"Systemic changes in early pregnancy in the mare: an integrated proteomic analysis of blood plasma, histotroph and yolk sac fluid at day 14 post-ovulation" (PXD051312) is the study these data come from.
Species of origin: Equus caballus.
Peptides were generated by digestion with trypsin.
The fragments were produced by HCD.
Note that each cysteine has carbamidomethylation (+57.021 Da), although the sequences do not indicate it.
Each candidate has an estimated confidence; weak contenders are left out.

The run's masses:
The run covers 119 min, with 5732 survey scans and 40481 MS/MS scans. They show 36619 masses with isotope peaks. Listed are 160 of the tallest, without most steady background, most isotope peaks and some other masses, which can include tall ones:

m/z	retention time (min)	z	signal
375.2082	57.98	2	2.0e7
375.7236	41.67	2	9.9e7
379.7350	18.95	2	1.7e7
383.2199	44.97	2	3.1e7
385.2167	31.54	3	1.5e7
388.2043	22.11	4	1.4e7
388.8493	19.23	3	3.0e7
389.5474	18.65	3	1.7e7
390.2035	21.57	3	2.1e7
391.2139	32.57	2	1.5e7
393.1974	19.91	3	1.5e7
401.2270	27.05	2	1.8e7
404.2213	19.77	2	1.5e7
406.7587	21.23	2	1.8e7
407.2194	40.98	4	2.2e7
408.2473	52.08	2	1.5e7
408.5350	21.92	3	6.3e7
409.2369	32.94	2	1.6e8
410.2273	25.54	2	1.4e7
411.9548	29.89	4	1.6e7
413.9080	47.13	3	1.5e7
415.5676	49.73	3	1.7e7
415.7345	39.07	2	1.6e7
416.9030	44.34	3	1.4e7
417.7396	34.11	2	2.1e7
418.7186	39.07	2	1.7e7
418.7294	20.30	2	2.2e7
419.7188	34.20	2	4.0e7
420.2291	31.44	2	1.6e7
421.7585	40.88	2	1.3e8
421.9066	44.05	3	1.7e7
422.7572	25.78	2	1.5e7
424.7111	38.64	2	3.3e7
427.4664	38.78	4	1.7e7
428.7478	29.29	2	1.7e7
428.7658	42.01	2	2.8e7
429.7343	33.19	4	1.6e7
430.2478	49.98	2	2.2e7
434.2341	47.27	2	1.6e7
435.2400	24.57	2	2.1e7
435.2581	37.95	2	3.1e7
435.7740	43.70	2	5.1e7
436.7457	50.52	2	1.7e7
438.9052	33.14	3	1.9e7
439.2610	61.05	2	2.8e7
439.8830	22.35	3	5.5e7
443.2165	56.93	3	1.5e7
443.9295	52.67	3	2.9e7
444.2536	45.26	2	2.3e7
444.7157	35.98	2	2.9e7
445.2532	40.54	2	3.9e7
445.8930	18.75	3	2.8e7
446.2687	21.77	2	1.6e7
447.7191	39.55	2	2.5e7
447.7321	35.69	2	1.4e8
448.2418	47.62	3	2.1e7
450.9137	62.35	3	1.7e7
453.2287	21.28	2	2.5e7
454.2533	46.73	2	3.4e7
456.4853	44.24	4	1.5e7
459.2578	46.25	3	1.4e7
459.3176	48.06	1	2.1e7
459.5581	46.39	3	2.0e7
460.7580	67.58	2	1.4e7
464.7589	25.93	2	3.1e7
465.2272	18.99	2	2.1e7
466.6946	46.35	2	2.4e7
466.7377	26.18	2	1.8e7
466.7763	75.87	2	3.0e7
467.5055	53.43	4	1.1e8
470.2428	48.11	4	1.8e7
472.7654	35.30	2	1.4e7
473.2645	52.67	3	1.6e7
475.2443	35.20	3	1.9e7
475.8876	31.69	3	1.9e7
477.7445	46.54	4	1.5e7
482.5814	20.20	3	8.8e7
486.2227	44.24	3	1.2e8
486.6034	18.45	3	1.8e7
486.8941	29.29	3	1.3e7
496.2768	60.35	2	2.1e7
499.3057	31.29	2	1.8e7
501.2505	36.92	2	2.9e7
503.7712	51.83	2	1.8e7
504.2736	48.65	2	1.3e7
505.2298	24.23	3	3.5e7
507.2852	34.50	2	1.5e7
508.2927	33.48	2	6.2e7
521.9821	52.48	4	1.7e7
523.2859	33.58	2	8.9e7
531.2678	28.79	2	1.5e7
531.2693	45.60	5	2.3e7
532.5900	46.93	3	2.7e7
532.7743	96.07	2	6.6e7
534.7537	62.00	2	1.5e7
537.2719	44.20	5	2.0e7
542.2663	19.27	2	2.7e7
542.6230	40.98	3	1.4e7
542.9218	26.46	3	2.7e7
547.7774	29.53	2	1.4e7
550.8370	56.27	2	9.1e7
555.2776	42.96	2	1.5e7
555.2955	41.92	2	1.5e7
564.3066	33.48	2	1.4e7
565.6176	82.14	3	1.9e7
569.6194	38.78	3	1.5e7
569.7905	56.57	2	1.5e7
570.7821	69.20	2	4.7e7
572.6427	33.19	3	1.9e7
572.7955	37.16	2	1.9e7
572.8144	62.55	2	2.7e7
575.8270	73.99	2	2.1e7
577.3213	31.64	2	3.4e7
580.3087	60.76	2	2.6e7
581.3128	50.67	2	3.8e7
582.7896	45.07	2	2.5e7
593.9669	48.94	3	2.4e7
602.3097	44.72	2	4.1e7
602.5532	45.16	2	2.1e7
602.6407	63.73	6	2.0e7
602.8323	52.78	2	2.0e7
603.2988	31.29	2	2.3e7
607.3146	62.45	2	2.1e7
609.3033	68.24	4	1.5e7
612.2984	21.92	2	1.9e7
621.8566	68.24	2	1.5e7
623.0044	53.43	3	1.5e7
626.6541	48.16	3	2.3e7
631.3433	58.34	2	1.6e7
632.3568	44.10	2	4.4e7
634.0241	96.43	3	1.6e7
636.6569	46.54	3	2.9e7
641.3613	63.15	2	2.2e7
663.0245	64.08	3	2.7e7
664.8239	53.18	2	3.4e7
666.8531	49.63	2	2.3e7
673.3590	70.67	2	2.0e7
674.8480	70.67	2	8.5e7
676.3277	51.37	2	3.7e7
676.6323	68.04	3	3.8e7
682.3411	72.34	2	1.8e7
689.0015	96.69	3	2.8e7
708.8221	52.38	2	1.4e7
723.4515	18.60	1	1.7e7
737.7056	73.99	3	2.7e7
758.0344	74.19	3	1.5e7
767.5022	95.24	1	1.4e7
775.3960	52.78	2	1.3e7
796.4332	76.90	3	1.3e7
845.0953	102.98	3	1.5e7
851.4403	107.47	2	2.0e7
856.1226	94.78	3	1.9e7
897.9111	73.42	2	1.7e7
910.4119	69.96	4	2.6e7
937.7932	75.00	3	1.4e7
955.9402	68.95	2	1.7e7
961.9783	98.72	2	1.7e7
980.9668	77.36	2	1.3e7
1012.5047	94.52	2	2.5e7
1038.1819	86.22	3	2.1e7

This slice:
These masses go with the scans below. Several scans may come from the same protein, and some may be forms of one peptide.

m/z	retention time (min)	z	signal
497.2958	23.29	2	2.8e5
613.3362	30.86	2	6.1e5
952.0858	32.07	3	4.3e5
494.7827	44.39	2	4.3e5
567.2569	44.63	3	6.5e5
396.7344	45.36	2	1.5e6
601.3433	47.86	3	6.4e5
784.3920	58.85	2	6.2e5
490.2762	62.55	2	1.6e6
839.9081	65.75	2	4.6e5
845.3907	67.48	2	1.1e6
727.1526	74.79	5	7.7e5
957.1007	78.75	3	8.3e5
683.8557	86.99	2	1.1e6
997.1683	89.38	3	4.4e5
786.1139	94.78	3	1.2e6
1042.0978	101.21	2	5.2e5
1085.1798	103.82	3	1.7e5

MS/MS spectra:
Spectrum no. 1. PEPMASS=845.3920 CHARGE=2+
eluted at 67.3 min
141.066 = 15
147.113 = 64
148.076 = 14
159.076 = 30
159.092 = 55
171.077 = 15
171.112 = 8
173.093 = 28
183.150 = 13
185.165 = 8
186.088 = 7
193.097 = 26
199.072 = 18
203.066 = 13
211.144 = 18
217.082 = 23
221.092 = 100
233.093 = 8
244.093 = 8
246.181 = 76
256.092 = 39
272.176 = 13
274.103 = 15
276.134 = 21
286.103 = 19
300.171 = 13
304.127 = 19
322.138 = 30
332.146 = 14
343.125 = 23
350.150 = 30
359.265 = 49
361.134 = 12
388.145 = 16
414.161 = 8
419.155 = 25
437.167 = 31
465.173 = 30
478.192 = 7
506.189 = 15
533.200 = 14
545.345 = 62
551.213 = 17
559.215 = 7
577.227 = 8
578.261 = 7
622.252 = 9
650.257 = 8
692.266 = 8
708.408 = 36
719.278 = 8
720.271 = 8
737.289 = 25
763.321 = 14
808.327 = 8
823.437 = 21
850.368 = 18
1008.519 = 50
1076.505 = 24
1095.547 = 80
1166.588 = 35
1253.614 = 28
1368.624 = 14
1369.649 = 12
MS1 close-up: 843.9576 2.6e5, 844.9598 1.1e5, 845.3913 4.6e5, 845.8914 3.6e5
Assignment: YGTDSASGQDYWIVK
Certainty: very strong, 99%
Matched peaks:
- b2, 221.092
- y9, 1095.547
- y2, 246.181
- y1, 147.113
- y4, 545.345
- immonium W, 159.092
- y8, 1008.519
- y3, 359.265
- GTD-H2O internal, 256.092
- y5, 708.408
- y10, 1166.588
- b4, 437.167
- b3, 322.138
- GT internal, 159.076
- YW internal, 350.150
- y11, 1253.614
- a2, 193.097
- b4-H2O, 419.155
- TD internal, 217.082
- y6, 823.437
- b3-H2O, 304.127
- TD-H2O internal, 199.072
- SGQD internal, 388.145
- b5-H2O, 506.189
- GT-H2O internal, 141.066
- GTD internal, 274.103
- DS internal, 203.066
- WI internal, 300.171
- WI-CO internal, 272.176
- GTDS internal, 361.134
- QD internal, 244.093
- b6-H2O, 577.227
- GQ internal, 186.088
- DYWI internal, 578.261

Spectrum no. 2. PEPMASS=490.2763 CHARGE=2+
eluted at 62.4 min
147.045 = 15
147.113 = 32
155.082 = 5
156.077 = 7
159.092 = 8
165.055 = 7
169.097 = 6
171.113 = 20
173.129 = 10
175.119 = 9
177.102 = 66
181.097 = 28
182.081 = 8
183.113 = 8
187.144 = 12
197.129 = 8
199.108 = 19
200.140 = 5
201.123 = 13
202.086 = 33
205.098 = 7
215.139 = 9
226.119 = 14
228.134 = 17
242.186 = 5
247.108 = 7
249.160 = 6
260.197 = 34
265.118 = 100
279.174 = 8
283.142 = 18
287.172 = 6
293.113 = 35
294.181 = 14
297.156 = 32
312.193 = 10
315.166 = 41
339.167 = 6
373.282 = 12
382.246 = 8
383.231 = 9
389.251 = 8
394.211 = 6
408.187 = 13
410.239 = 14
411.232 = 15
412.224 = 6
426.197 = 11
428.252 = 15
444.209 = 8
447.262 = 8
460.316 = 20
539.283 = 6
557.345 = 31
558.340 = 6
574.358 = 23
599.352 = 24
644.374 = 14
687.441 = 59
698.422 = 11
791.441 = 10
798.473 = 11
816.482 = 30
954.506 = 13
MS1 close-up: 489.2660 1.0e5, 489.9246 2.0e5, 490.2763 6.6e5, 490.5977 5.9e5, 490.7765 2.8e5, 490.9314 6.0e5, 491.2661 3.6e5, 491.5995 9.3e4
Assignment: YELNSLLK
Certainty: very strong, 99%
Matched peaks:
- a2, 265.118
- y6, 687.441
- LNS internal, 315.166
- b2, 293.113
- y2, 260.197
- LNS-H2O internal, 297.156
- y1, 147.113
- y7, 816.482
- y5, 574.358
- y4, 460.316
- LNSL internal, 428.252
- y3, 373.282
- y7-H2O, 798.473
- ELNS internal, 444.209
- y2-H2O, 242.186
Looks chimeric with: GFPTIYFSPANKK [z=3] - b2 205.098, y3 389.251, y5 557.345, y6 644.374, y7 791.441, y8 954.506

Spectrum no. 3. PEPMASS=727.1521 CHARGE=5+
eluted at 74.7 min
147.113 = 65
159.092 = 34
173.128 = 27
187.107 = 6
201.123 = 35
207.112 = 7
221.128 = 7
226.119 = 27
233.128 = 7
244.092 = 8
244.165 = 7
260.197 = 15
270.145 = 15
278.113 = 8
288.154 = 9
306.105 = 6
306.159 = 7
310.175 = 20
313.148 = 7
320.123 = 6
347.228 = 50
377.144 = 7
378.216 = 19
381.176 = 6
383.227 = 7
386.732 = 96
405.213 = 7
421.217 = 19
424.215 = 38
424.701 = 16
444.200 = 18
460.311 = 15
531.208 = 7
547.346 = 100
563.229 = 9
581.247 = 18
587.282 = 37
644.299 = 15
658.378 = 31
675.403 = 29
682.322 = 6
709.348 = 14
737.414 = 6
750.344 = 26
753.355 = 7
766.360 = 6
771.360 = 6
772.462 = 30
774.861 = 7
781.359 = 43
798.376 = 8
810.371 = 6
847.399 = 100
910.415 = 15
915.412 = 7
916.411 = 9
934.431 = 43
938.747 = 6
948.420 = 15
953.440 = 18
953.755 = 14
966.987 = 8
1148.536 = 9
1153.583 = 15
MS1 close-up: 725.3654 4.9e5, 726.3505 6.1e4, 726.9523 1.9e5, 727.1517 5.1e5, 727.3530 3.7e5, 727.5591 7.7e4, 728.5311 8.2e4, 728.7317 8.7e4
Assignment: no confident match

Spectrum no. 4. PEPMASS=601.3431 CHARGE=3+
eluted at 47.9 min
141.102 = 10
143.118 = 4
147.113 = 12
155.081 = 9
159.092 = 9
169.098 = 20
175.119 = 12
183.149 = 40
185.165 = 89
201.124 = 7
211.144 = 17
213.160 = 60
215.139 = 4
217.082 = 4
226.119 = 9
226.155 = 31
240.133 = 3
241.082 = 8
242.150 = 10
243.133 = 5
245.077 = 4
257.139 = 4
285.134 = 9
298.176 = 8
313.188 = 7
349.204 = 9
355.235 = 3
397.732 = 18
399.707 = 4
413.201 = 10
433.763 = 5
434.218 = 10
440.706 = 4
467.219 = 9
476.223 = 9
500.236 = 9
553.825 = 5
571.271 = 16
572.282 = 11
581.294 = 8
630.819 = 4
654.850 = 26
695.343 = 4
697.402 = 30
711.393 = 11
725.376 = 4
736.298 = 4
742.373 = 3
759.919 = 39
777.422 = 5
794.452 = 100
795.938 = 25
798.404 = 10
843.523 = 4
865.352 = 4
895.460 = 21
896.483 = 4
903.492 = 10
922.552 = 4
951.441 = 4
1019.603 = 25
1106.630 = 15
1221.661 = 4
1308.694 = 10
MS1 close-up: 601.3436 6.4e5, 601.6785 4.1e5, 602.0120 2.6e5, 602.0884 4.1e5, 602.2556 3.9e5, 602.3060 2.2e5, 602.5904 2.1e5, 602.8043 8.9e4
Assignment: IVAPISDSPKPPPQRVT
Certainty: very strong, 99%
Matched peaks:
- y7, 794.452
- a2, 185.165
- b2, 213.160
- PI-CO internal, 183.149
- y14^2+, 759.919
- PK internal, 226.155
- y6, 697.402
- y12^2+, 654.850
- y9, 1019.603
- AP internal, 169.098
- y7^2+, 397.732
- PI internal, 211.144
- y10, 1106.630
- y13^2+, 711.393
- y12, 1308.694
- PISD internal, 413.201
- AP-CO internal, 141.102
- PISDS internal, 500.236
- y6^2+, 349.204
- PQ internal, 226.119
- PIS internal, 298.176
- y2-H2O, 201.124
- SPK internal, 313.188
- y10^2+, 553.825
- y7-NH3, 777.422
- y8, 922.552
- y11, 1221.661

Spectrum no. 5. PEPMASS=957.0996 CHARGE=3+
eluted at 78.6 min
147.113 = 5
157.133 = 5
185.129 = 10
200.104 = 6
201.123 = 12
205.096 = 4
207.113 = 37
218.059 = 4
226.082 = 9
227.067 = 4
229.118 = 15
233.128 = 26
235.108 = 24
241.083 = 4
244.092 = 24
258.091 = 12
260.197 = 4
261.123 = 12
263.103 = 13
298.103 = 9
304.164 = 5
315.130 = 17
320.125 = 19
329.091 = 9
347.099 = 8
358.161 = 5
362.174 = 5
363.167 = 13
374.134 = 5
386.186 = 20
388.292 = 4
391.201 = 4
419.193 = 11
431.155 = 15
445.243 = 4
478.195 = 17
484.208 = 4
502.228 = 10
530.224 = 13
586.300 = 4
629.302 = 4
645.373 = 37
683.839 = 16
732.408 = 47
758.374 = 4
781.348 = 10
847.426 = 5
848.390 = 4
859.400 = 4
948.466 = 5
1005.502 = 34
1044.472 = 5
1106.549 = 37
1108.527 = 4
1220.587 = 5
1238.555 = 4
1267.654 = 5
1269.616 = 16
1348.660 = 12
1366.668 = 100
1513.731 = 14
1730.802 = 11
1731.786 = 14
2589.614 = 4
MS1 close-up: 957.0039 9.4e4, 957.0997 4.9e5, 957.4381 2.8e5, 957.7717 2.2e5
Assignment: YAQDFGVVEEGCFPYTGTDSPCKLK picked at isotope +1
Certainty: very strong, 99%
Matched peaks:
- y12, 1366.668
- y6, 732.408
- y5, 645.373
- y10, 1106.549
- a2, 207.113
- y9, 1005.502
- PY-CO internal, 233.128
- QD internal, 244.092
- b2, 235.108
- PCK internal, 386.186
- DFG internal, 320.125
- b4, 478.195
- AQD internal, 315.130
- y12^2+, 683.839
- y11, 1269.616
- VE internal, 229.118
- y13, 1513.731
- b3, 363.167
- DF internal, 263.103
- PC internal, 258.091
- y12-H2O, 1348.660
- VE-CO internal, 201.123
- PY internal, 261.123
- DFGV internal, 419.193
- y15, 1730.802
- b7, 781.348
- EGC-H2O internal, 329.091
- EGC internal, 347.099
- AQ internal, 200.104
- FGV internal, 304.164
- y7, 847.426
- y18^2+, 1044.472
- VEE internal, 358.161
- y1, 147.113
- PYT internal, 362.174
- y2, 260.197
- FG internal, 205.096
- GC internal, 218.059
- y3, 388.292

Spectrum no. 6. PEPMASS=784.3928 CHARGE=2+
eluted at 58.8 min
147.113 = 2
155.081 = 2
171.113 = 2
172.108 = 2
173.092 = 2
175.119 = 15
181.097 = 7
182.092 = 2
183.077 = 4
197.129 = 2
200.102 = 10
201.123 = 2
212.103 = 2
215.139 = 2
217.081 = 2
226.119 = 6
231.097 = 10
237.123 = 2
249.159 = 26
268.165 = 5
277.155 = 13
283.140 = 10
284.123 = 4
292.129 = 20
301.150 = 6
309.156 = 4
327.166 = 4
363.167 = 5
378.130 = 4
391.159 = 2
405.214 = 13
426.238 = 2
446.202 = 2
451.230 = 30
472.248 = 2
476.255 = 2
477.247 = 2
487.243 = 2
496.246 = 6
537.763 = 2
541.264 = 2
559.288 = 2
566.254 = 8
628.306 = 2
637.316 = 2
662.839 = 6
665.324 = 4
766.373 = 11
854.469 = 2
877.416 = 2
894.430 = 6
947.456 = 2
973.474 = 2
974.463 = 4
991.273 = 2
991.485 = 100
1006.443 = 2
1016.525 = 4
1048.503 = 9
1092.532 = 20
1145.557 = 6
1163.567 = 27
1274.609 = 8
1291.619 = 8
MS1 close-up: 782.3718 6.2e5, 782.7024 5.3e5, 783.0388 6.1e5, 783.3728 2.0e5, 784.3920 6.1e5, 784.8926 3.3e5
Assignment: LYQATPQTVDFER
Certainty: very strong, 99%
Matched peaks:
- y8, 991.485
- y3, 451.230
- y10, 1163.567
- a2, 249.159
- YQ internal, 292.129
- y9, 1092.532
- y1, 175.119
- b2, 277.155
- b3, 405.214
- y6, 766.373
- QA internal, 200.102
- QAT-H2O internal, 283.140
- y4, 566.254
- y11-NH3, 1274.609
- y11, 1291.619
- y7, 894.430
- y10-H2O, 1145.557
- PQ internal, 226.119
- y8^2+, 496.246
- QAT internal, 301.150
- YQA internal, 363.167
- TPQ internal, 327.166
- TPQ-H2O internal, 309.156
- y8-NH3, 974.463
- y5, 665.324
- QA-CO internal, 172.108
- PQTVD internal, 541.264
- y11-H2O^2+, 637.316
- AT-H2O internal, 155.081
- b4, 476.255
- PQTV internal, 426.238
- AT internal, 173.092
- y8-H2O, 973.474
- TV internal, 201.123
- b5-H2O, 559.288
- y9-H2O^2+, 537.763
- y8-H2O^2+, 487.243

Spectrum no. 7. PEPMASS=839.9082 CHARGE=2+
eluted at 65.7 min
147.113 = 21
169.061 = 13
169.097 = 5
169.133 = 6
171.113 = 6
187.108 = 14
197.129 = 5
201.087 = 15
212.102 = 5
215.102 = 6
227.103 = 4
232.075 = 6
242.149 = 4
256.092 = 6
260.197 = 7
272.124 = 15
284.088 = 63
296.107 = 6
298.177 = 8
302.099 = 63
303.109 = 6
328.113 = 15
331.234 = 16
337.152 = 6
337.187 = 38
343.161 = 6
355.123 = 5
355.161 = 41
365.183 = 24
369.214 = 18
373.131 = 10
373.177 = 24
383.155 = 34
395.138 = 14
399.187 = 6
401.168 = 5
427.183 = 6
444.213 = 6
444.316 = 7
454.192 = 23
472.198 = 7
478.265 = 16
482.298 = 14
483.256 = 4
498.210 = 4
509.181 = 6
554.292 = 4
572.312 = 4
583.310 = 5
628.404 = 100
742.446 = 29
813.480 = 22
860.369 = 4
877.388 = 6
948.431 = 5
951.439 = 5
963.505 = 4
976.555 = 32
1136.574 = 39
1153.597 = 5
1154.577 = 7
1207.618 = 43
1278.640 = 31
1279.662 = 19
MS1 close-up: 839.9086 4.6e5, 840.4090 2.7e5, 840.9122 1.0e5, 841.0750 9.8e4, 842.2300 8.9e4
Assignment: EGDVAACYANPSLALK
Certainty: very strong, 99%
Matched peaks:
- y6, 628.404
- b3, 302.099
- b3-H2O, 284.088
- y11, 1207.618
- y10, 1136.574
- b4-H2O, 383.155
- y9, 976.555
- y12, 1278.640
- y7, 742.446
- b5-H2O, 454.192
- y8, 813.480
- y1, 147.113
- PSLA internal, 369.214
- y3, 331.234
- GDV internal, 272.124
- ACY internal, 395.138
- PSLAL internal, 482.298
- DV-CO internal, 187.108
- b2-H2O, 169.061
- PSL internal, 298.177
- y4, 444.316
- y2, 260.197
- b5, 472.198
- AC internal, 232.075
- VA internal, 171.113
- CYAN internal, 509.181
- GDVA internal, 343.161
- DV internal, 215.102
- b4, 401.168
- NP internal, 212.102
- VAA internal, 242.149

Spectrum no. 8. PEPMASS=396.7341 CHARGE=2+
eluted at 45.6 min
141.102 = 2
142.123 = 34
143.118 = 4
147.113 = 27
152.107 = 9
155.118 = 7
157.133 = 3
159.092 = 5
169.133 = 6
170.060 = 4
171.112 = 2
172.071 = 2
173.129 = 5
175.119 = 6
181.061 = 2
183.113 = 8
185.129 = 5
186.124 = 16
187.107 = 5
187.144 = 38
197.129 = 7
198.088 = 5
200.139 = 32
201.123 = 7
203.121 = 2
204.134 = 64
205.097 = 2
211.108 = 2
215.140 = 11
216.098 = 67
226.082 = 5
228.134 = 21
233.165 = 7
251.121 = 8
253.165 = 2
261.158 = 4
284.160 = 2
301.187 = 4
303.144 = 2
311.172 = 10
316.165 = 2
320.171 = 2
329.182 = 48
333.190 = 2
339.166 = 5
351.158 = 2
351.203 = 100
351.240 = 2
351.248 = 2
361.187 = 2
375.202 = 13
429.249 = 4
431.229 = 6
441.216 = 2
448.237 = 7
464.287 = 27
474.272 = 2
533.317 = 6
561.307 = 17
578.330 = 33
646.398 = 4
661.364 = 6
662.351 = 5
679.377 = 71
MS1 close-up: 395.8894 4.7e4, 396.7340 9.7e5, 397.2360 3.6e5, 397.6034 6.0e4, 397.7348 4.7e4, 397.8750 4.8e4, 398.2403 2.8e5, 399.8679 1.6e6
Assignment: ITNLFGK
Certainty: very strong, 99%
Matched peaks:
- y3, 351.203
- y6, 679.377
- TN internal, 216.098
- y2, 204.134
- b3, 329.182
- a2, 187.144
- y5, 578.330
- NL-CO internal, 200.139
- y1, 147.113
- y4, 464.287
- NL internal, 228.134
- y5-NH3, 561.307
- y2-H2O, 186.124
- NLF internal, 375.202
- b2, 215.140
- b3-H2O, 311.172
- b2-H2O, 197.129
- LF-CO internal, 233.165
- y6-H2O, 661.364
- y2-NH3, 187.107
- y6-NH3, 662.351
- TN-H2O internal, 198.088
- a3, 301.187
- LF internal, 261.158
- y3-H2O, 333.190
- FG internal, 205.097

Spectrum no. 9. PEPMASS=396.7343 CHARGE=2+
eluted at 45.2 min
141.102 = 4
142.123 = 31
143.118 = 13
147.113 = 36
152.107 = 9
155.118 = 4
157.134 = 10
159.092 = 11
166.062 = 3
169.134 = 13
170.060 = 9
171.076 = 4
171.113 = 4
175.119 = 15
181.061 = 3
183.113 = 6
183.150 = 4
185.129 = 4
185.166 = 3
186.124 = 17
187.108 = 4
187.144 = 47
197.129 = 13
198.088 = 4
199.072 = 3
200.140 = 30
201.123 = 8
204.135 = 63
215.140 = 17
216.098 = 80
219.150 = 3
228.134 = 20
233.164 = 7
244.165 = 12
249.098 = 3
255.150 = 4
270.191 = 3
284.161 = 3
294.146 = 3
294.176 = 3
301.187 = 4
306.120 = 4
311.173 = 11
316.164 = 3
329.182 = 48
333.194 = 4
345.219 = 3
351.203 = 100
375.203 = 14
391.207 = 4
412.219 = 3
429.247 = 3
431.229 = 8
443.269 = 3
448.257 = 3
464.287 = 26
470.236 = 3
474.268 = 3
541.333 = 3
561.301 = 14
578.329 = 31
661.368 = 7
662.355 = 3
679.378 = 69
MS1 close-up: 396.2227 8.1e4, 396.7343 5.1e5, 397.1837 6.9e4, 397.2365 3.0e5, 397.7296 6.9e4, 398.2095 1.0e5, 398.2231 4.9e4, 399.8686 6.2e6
Same precursor as scan 8 and at about the same time. Shared peaks include scan 8's b2, b3, y1, y2, y3, y4, y5 and y6.
Assignment: ITNLFGK
Certainty: very strong, 99%
Matched peaks:
- y3, 351.203
- TN internal, 216.098
- y6, 679.378
- y2, 204.135
- b3, 329.182
- a2, 187.144
- y1, 147.113
- y5, 578.329
- NL-CO internal, 200.140
- y4, 464.287
- NL internal, 228.134
- y2-H2O, 186.124
- b2, 215.140
- y5-NH3, 561.301
- NLF internal, 375.203
- b2-H2O, 197.129
- b3-H2O, 311.173
- y6-H2O, 661.368
- a3, 301.187
- TN-H2O internal, 198.088
- y3-H2O, 333.194
- y2-NH3, 187.108
- y6-NH3, 662.355

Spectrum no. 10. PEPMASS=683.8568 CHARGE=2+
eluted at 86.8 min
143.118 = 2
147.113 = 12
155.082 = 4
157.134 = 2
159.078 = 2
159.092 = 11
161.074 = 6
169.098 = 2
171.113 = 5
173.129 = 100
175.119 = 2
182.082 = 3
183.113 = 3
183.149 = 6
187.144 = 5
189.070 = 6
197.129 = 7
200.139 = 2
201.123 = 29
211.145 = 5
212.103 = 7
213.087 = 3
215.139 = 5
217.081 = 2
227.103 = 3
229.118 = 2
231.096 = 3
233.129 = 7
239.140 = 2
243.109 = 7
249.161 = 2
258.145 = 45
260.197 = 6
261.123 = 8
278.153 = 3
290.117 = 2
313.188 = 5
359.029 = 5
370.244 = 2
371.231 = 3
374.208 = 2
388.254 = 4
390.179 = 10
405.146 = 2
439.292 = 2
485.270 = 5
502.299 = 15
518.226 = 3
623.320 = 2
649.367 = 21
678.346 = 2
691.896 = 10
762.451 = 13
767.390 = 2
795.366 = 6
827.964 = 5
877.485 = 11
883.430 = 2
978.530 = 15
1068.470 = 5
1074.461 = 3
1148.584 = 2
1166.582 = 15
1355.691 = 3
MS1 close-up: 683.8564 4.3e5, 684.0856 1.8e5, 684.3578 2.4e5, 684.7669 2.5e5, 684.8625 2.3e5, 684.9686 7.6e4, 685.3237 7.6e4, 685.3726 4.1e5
Assignment: SLGMTDIFNQIK
Certainty: very strong, 99%
Matched peaks:
- a2, 173.129
- b3, 258.145
- b2, 201.123
- y5, 649.367
- y8, 978.530
- y4, 502.299
- y10, 1166.582
- y6, 762.451
- y1, 147.113
- y7, 877.485
- FNQ internal, 390.179
- NQ internal, 243.109
- GM-CO internal, 161.074
- y2, 260.197
- GM internal, 189.070
- LG internal, 171.113
- y4-NH3, 485.270
- y3, 388.254
- y3-NH3, 371.231
- b2-H2O, 183.113
- y3-H2O, 370.244
- GMTD internal, 405.146
- GMT internal, 290.117
- TD internal, 217.081
- LG-CO internal, 143.118
- y10-H2O, 1148.584
- DI internal, 229.118

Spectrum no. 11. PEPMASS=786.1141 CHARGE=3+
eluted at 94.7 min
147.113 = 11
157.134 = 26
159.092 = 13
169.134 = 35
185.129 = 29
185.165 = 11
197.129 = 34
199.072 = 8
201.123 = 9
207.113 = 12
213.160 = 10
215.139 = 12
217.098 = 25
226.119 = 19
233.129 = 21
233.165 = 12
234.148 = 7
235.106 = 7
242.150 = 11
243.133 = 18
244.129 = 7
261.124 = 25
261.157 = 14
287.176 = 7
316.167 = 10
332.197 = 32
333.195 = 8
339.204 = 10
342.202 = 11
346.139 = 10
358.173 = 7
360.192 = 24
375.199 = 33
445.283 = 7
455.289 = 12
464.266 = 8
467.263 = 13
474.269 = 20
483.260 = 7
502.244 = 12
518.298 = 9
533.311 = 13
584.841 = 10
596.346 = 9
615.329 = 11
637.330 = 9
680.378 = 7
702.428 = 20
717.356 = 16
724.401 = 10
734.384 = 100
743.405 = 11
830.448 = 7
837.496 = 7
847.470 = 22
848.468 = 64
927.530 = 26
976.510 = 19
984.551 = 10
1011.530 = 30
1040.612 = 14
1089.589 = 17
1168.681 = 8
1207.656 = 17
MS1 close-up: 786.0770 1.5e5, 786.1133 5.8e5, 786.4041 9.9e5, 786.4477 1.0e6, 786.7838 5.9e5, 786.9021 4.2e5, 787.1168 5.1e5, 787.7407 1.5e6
Assignment: LAFIKEPQIQVLELPYVNNK
Certainty: very strong, 99%
Matched peaks:
- y6, 734.384
- y3, 375.199
- b3, 332.197
- b2, 185.129
- a2, 157.134
- b8, 927.530
- PY internal, 261.124
- PYV internal, 360.192
- y7, 847.470
- PY-CO internal, 233.129
- b6, 702.428
- y4, 474.269
- y8, 976.510
- PQ internal, 226.119
- LE internal, 243.133
- y9, 1089.589
- y6-NH3, 717.356
- b9, 1040.612
- y2, 261.157
- PQIQ internal, 467.263
- LE-CO internal, 215.139
- VLEL internal, 455.289
- QI internal, 242.150
- VLE internal, 342.202
- y1, 147.113
- VL-CO internal, 185.165
- VL internal, 213.160
- PQI internal, 339.204
- b10^2+, 584.841
- y5, 637.330
- FIKE internal, 518.298
- b8^2+, 464.266
- b10, 1168.681
- y2-NH3, 244.129
- y3-NH3, 358.173
- b4, 445.283
- KEPQ internal, 483.260
- y7-NH3, 830.448

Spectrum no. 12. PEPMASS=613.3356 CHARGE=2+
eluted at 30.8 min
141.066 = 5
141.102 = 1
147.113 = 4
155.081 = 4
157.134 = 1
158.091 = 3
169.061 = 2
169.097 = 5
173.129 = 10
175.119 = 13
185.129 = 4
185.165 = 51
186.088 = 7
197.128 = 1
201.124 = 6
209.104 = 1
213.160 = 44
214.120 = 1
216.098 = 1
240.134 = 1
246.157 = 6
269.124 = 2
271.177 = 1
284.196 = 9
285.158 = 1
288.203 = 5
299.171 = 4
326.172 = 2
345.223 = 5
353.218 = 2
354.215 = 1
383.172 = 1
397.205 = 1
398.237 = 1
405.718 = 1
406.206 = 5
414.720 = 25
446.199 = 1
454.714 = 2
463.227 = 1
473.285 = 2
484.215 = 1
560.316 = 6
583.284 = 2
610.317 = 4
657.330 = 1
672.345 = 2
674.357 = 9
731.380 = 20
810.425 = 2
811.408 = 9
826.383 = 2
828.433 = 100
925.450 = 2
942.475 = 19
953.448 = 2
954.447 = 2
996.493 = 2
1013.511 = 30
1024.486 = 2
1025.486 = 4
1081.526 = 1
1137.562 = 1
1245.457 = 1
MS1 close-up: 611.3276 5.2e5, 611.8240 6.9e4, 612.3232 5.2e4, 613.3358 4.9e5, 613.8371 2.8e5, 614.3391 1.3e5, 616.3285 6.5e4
Assignment: VLANPGNSQVAR
Certainty: very strong, 99%
Matched peaks:
- y8, 828.433
- a2, 185.165
- b2, 213.160
- y10, 1013.511
- y8^2+, 414.720
- y7, 731.380
- y9, 942.475
- y1, 175.119
- y8-NH3, 811.408
- y6, 674.357
- b3, 284.196
- AN internal, 186.088
- y2, 246.157
- y5, 560.316
- y8-NH3^2+, 406.206
- y3, 345.223
- PG internal, 155.081
- LA internal, 185.129
- LAN internal, 299.171
- y1-NH3, 158.091
- NPG internal, 269.124
- y9-NH3, 925.450
- y8-H2O, 810.425
- y10-NH3, 996.493
- y4, 473.285
- PGNSQV internal, 583.284
- LA-CO internal, 157.134
- y6-NH3, 657.330
- b4, 398.237
- PGNSQ internal, 484.215
- y9-NH3^2+, 463.227
- y8-H2O^2+, 405.718
- SQ internal, 216.098

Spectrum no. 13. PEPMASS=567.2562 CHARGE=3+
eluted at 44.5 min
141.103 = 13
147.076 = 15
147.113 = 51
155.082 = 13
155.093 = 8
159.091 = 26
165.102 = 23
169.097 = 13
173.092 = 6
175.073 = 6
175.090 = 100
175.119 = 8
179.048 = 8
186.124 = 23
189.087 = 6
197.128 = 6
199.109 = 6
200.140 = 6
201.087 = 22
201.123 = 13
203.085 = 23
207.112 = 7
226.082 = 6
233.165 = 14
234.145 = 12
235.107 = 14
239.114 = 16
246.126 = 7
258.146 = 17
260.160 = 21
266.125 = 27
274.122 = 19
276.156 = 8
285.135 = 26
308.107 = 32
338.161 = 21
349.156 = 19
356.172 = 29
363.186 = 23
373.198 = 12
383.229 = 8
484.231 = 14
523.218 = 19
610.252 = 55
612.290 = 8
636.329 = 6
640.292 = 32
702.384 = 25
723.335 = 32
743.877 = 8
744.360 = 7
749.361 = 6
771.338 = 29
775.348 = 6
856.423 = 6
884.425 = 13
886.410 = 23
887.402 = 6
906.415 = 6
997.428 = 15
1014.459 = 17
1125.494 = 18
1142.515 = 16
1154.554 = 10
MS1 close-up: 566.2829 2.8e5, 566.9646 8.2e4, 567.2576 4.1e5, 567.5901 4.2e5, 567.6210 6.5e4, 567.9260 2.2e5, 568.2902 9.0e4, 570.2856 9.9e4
Assignment: AMAFHQQYLSCSEK
Certainty: very strong, 99%
Matched peaks:
- a2, 175.090
- y5, 610.252
- y1, 147.113
- y6, 723.335
- y10^2+, 640.292
- AFH internal, 356.172
- HQ internal, 266.125
- FH internal, 285.135
- y3, 363.186
- b2, 203.085
- y4, 523.218
- b3, 274.122
- y9-NH3, 1125.494
- y2-H2O, 258.146
- y8, 1014.459
- y9, 1142.515
- y8-NH3, 997.428
- AFHQ internal, 484.231
- LS internal, 201.123
- y2, 276.156
- a3, 246.126
- y3-H2O^2+, 173.092

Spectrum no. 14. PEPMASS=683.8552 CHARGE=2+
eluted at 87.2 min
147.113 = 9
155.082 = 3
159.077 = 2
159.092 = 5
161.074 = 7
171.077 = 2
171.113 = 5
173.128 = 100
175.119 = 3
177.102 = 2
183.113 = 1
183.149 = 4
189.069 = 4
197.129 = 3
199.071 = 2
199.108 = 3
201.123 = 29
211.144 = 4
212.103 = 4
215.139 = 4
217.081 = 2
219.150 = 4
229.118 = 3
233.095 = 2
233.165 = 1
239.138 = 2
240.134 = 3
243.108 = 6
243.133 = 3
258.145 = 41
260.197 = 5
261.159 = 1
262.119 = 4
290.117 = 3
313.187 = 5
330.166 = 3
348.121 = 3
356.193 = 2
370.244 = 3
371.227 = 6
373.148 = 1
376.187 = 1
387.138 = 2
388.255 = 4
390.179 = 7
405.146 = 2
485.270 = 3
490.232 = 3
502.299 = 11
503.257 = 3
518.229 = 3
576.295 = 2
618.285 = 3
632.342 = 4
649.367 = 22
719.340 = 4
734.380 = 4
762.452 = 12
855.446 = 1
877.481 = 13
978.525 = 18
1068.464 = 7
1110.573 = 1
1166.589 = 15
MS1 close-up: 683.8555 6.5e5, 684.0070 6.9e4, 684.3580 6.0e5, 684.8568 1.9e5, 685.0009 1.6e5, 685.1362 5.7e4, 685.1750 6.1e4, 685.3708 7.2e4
The same precursor as scan 10 and at about the same time. Shared peaks include that scan's y2, y3, y4, y5, y6, y7, y8 and y10.
Assignment: SLGMTDIFNQIK
Certainty: very strong, 99%
Matched peaks:
- a2, 173.128
- b3, 258.145
- b2, 201.123
- y5, 649.367
- y8, 978.525
- y10, 1166.589
- y7, 877.481
- y6, 762.452
- y4, 502.299
- y1, 147.113
- GM-CO internal, 161.074
- FNQ internal, 390.179
- NQ internal, 243.108
- y3-NH3, 371.227
- y2, 260.197
- LG internal, 171.113
- y5-NH3, 632.342
- y3, 388.255
- GM internal, 189.069
- FN internal, 262.119
- GMT internal, 290.117
- DI internal, 229.118
- b5, 490.232
- TDI internal, 330.166
- MTD internal, 348.121
- IFNQ internal, 503.257
- b3-H2O, 240.134
- y4-NH3, 485.270
- y3-H2O, 370.244
- NQI internal, 356.193
- GMTD internal, 405.146
- TD-H2O internal, 199.071
- TD internal, 217.081
- MT internal, 233.095
- b2-H2O, 183.113
- IF-CO internal, 233.165
- IF internal, 261.159
- DIF internal, 376.187

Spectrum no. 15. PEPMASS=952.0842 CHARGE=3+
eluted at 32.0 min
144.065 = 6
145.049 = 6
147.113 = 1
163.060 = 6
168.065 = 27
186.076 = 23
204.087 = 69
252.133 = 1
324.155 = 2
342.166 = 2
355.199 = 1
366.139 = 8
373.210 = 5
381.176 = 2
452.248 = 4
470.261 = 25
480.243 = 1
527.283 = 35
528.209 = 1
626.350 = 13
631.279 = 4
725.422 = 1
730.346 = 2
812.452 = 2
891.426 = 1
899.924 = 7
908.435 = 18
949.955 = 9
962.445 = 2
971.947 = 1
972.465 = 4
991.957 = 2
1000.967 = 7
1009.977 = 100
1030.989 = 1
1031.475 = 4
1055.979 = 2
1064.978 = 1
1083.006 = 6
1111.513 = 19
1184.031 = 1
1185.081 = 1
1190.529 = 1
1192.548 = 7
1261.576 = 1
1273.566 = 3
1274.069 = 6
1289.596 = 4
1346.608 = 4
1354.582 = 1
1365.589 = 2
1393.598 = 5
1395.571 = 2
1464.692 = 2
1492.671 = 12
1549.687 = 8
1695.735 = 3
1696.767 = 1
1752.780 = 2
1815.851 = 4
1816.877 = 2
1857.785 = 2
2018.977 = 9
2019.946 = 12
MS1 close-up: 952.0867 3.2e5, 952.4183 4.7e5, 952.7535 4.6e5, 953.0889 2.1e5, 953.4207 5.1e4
Assignment: SGSQRDVN[Glycan:HexNAc2Hex3Fuc1]CSVVGPPEK
Certainty: strong, 90%
Matched peaks:
- Y1^2+, 1009.977
- ox HexNAc, 204.087
- y5, 527.283
- ox HexNAc-2H2O, 168.065
- y4, 470.261
- ox HexNAc-H2O, 186.076
- Y2^2+, 1111.513
- Y0^2+, 908.435
- y6, 626.350
- Y1, 2018.977
- ox HexHexNAc, 366.139
- Y3^2+, 1192.548
- Y4^2+ isotope, 1274.069
- Y1+Fuc^2+, 1083.006
- ox HexNAc fragment, 144.065
- y3, 373.210
- b12, 1289.596
- Y0, 1815.851
- b13, 1346.608
- b6, 631.279
- y4-H2O, 452.248
- Y4^2+, 1273.566
- GPPE internal, 381.176
- y8, 812.452
- b7, 730.346
- PPE internal, 324.155
- b11, 1190.529
- Y5^2+, 1354.582
- GPP internal, 252.133
- y3-H2O, 355.199
- y1, 147.113
- y7, 725.422

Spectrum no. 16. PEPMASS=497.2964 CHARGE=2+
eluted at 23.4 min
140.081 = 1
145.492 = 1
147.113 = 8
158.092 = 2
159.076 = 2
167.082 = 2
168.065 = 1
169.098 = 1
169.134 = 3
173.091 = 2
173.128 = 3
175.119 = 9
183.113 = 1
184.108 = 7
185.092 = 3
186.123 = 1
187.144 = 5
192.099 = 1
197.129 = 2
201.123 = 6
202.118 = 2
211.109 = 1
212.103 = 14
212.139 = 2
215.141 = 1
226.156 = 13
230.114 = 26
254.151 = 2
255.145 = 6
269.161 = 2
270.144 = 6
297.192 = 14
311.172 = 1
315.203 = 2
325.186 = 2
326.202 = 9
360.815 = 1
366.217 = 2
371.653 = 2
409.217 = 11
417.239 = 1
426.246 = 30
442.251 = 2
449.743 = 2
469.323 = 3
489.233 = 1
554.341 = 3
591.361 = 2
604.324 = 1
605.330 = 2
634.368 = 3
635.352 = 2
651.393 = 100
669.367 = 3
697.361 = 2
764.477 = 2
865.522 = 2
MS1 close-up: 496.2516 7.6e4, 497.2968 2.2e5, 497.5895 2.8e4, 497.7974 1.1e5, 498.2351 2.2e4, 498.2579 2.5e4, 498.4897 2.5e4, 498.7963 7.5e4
Assignment: AGTIPKPGPR
Certainty: very strong, 99%
Matched peaks:
- y6, 651.393
- y4, 426.246
- b3, 230.114
- b3-H2O, 212.103
- PK internal, 226.156
- y4-NH3, 409.217
- y1, 175.119
- y6^2+, 326.202
- y2-NH3, 255.145
- TI-CO internal, 187.144
- y5, 554.341
- y6-NH3, 634.368
- b4-H2O, 325.186
- y7, 764.477
- a3, 202.118
- GT internal, 159.076
- y1-NH3, 158.092
- y5-NH3^2+, 269.161
- TI-H2O internal, 197.129
- y8, 865.522
- TI internal, 215.141

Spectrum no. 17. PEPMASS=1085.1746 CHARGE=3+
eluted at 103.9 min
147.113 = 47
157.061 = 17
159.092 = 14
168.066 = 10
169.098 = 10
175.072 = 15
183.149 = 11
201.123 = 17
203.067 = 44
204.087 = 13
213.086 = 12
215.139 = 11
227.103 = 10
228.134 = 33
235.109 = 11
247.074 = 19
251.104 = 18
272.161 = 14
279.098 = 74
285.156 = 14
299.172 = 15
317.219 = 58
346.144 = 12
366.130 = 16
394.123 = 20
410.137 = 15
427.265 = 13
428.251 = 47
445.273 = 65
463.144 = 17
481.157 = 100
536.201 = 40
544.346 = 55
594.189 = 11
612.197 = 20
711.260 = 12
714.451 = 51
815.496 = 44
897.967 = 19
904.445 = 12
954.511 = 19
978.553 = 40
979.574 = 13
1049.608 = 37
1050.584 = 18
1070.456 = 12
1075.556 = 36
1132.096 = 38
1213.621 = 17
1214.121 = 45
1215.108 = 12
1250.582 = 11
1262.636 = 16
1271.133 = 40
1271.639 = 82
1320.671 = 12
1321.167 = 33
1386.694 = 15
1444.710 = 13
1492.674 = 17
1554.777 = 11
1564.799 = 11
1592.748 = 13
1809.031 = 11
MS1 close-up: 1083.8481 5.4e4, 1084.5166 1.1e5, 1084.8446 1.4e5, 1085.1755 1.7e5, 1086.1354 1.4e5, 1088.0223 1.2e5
Assignment: SDYDMVDYLNELREGCLEAYTGIVQGLK picked at isotope +2
Certainty: weak, 55%
Not ruled out: SDYDMVDYLN[Deamidated]ELREGCLEAYTGIVQGLK picked at isotope +1 (very weak, 35%)
The extra dalton could be deamidation or an isotope peak.
Matched peaks under the best match:
- b4, 481.157
- y22^2+ isotope, 1271.639
- DY internal, 279.098
- y4, 445.273
- y3, 317.219
- y5, 544.346
- y7, 714.451
- y1, 147.113
- y4-NH3, 428.251
- y21^2+ isotope, 1214.121
- b2, 203.067
- y8, 815.496
- y22^2+, 1271.133
- y9, 978.553
- y20^2+, 1132.096
- y10, 1049.608
- y19^2+, 1075.556
- y23^2+ isotope, 1321.167
- LN internal, 228.134
- DYD internal, 394.123
- b5, 612.197
- DM internal, 247.074
- DY-CO internal, 251.104
- b4-H2O, 463.144
- y21^2+, 1213.621
- b3, 366.130
- y22-NH3^2+, 1262.636
- QGL internal, 299.172
- YDM internal, 410.137
- a2, 175.072
- TGI internal, 272.161
- VQG internal, 285.156
- y4-H2O, 427.265
- b6, 711.260
- DMV internal, 346.144
- y23^2+, 1320.671
- b5-H2O, 594.189
- AY internal, 235.109

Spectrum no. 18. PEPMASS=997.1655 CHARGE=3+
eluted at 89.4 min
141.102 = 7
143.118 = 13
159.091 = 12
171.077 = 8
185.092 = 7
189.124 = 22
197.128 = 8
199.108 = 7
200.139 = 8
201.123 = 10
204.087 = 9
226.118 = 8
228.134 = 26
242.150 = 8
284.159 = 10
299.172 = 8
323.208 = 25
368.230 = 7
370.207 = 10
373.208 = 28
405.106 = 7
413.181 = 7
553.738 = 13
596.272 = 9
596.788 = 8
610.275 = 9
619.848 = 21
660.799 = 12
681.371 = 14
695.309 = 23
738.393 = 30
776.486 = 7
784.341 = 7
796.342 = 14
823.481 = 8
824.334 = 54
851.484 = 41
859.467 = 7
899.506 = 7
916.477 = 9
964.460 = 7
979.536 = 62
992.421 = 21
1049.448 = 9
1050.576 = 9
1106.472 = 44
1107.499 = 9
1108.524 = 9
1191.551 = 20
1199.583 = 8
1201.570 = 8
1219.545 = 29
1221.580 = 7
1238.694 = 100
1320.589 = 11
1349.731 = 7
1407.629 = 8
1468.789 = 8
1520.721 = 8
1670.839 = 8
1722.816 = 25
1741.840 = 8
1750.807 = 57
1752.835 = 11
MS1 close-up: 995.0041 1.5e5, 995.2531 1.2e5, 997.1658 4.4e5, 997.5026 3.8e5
Assignment: SGRFSCEPAGGLTSLTEPPKGPGFGLQAGL picked at isotope +1
Certainty: strong, 90%
Matched peaks:
- y13, 1238.694
- b17, 1750.807
- b7, 824.334
- b11, 1106.472
- b12, 1219.545
- GGL internal, 228.134
- PPK internal, 323.208
- a17, 1722.816
- b14-H2O^2+, 695.309
- y2, 189.124
- y13^2+, 619.848
- b9, 992.421
- a12, 1191.551
- a7, 796.342
- b11^2+, 553.738
- b13^2+, 660.799
- b13, 1320.589
- SL internal, 201.123
- y4-H2O, 370.207
- b12^2+, 610.275
- b10, 1049.448
- y10, 916.477
- GLQ internal, 299.172
- b15, 1520.721
- b14, 1407.629
- y15, 1468.789
- PAG internal, 226.118
- y3-H2O, 242.150
- y9, 859.467
- y14-H2O, 1349.731
- b19-NH3^2+, 964.460

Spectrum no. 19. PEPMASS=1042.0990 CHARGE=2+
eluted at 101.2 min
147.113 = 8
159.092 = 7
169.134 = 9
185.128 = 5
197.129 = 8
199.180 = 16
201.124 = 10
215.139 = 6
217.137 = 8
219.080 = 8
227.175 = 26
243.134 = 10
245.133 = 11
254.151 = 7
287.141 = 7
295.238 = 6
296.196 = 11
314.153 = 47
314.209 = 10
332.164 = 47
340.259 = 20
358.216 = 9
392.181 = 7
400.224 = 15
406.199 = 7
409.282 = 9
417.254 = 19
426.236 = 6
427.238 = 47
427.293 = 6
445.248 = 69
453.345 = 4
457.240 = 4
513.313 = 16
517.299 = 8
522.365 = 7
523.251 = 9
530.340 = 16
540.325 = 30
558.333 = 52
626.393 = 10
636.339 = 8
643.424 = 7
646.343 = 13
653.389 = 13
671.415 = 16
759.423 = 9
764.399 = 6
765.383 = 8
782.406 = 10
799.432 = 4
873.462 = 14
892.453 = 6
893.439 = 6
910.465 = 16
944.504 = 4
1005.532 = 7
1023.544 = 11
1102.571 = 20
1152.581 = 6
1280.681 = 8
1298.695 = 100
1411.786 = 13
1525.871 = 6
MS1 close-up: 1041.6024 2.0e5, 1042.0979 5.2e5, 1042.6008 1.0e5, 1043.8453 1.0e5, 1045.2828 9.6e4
Assignment: LSMIILLPVGTANLEQIEK picked at isotope +1
Certainty: very strong, 99%
Matched peaks:
- y12, 1298.695
- b4, 445.248
- b5, 558.333
- b3-H2O, 314.153
- b4-H2O, 427.238
- b3, 332.164
- b5-H2O, 540.325
- II internal, 227.175
- IIL internal, 340.259
- y10, 1102.571
- a4, 417.254
- b6, 671.415
- a5, 530.340
- II-CO internal, 199.180
- y7, 873.462
- y5, 646.343
- y13, 1411.786
- MI internal, 245.133
- LE internal, 243.134
- b2, 201.124
- MII internal, 358.216
- PV-CO internal, 169.134
- y6, 759.423
- PV internal, 197.129
- y4, 517.299
- y12-H2O, 1280.681
- SM internal, 219.080
- MI-CO internal, 217.137
- y1, 147.113
- a6, 643.424
- PVG internal, 254.151
- LE-CO internal, 215.139
- PVGTA internal, 426.236
- IILL internal, 453.345
- y8, 944.504

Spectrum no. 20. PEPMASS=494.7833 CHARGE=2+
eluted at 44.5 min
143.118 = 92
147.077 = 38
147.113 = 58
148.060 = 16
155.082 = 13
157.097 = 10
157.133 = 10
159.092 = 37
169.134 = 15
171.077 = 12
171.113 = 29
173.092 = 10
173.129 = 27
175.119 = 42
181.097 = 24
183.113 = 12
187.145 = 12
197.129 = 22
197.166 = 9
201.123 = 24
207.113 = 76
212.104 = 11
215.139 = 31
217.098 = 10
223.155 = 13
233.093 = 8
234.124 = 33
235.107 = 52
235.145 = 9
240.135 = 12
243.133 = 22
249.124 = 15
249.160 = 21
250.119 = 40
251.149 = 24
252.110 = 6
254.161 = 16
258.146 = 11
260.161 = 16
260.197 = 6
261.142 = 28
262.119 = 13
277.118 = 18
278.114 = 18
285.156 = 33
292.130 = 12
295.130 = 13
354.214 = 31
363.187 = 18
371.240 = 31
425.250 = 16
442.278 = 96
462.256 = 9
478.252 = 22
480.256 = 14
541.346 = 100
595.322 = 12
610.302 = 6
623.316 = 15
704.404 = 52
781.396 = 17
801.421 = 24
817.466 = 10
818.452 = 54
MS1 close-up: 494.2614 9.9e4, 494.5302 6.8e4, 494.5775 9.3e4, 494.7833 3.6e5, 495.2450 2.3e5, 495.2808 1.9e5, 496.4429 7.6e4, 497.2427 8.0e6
Assignment: GINYVAPVR
Certainty: very strong, 99%
Matched peaks:
- y5, 541.346
- y4, 442.278
- a2, 143.118
- y7, 818.452
- y6, 704.404
- y1, 175.119
- b3, 285.156
- y3-NH3, 354.214
- y3, 371.240
- b2, 171.113
- y7-NH3, 801.421
- y4-NH3, 425.250

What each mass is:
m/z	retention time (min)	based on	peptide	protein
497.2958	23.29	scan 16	AGTIPKPGPR	NDUFV2
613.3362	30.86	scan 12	VLANPGNSQVAR	KPNB1
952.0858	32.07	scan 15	SGSQRDVN[Glycan:HexNAc2Hex3Fuc1]CSVVGPPEK	CTSC
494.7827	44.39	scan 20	GINYVAPVR	CTSC
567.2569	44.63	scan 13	AMAFHQQYLSCSEK	SERPINB11
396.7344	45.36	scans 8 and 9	ITNLFGK	SERPINB11
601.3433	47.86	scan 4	IVAPISDSPKPPPQRVT	PGLS
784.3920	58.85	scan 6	LYQATPQTVDFER	SERPINB11
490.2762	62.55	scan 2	YELNSLLK	SERPINB11
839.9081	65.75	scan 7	EGDVAACYANPSLALK	GALE
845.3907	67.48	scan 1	YGTDSASGQDYWIVK	CTSC
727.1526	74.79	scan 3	no label	-
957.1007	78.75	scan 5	YAQDFGVVEEGCFPYTGTDSPCKLK picked at isotope +1	CTSC
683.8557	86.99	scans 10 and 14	SLGMTDIFNQIK	SERPINB11
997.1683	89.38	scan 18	SGRFSCEPAGGLTSLTEPPKGPGFGLQAGL picked at isotope +1	NDUFV2
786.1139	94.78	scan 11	LAFIKEPQIQVLELPYVNNK	SERPINB11
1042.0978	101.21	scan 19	LSMIILLPVGTANLEQIEK picked at isotope +1	SERPINB11
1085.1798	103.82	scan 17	SDYDMVDYLNELREGCLEAYTGIVQGLK picked at isotope +2 (uncertain)	KPNB1

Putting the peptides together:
- Scans 1, 5, 15 and 20: 4 peptides of Dipeptidyl peptidase 1 (CTSC, A0A3Q2LHV6). These scans cover residues 146-162, 342-350, 410-434 and 512-526 of its 563 residues.
- Scans 2, 6, 8, 9, 10, 11, 13, 14 and 19: 7 peptides of Serpin B7 (SERPINB11, F6YAV2). These scans cover residues 155-181, 202-208, 264-302 and 336-355 of its 433 residues.
- Scans 12 and 17: 2 peptides of Importin subunit beta-1 (KPNB1, A0A9L0RDY1). These scans cover residues 77-88 and 784-811 of its 910 residues.
- Scans 16 and 18: 2 peptides of NADH dehydrogenase [ubiquinone] flavoprotein 2, mitochondrial (NDUFV2, A0A9L0RXB1). These scans cover residues 225-264 of its 264 residues.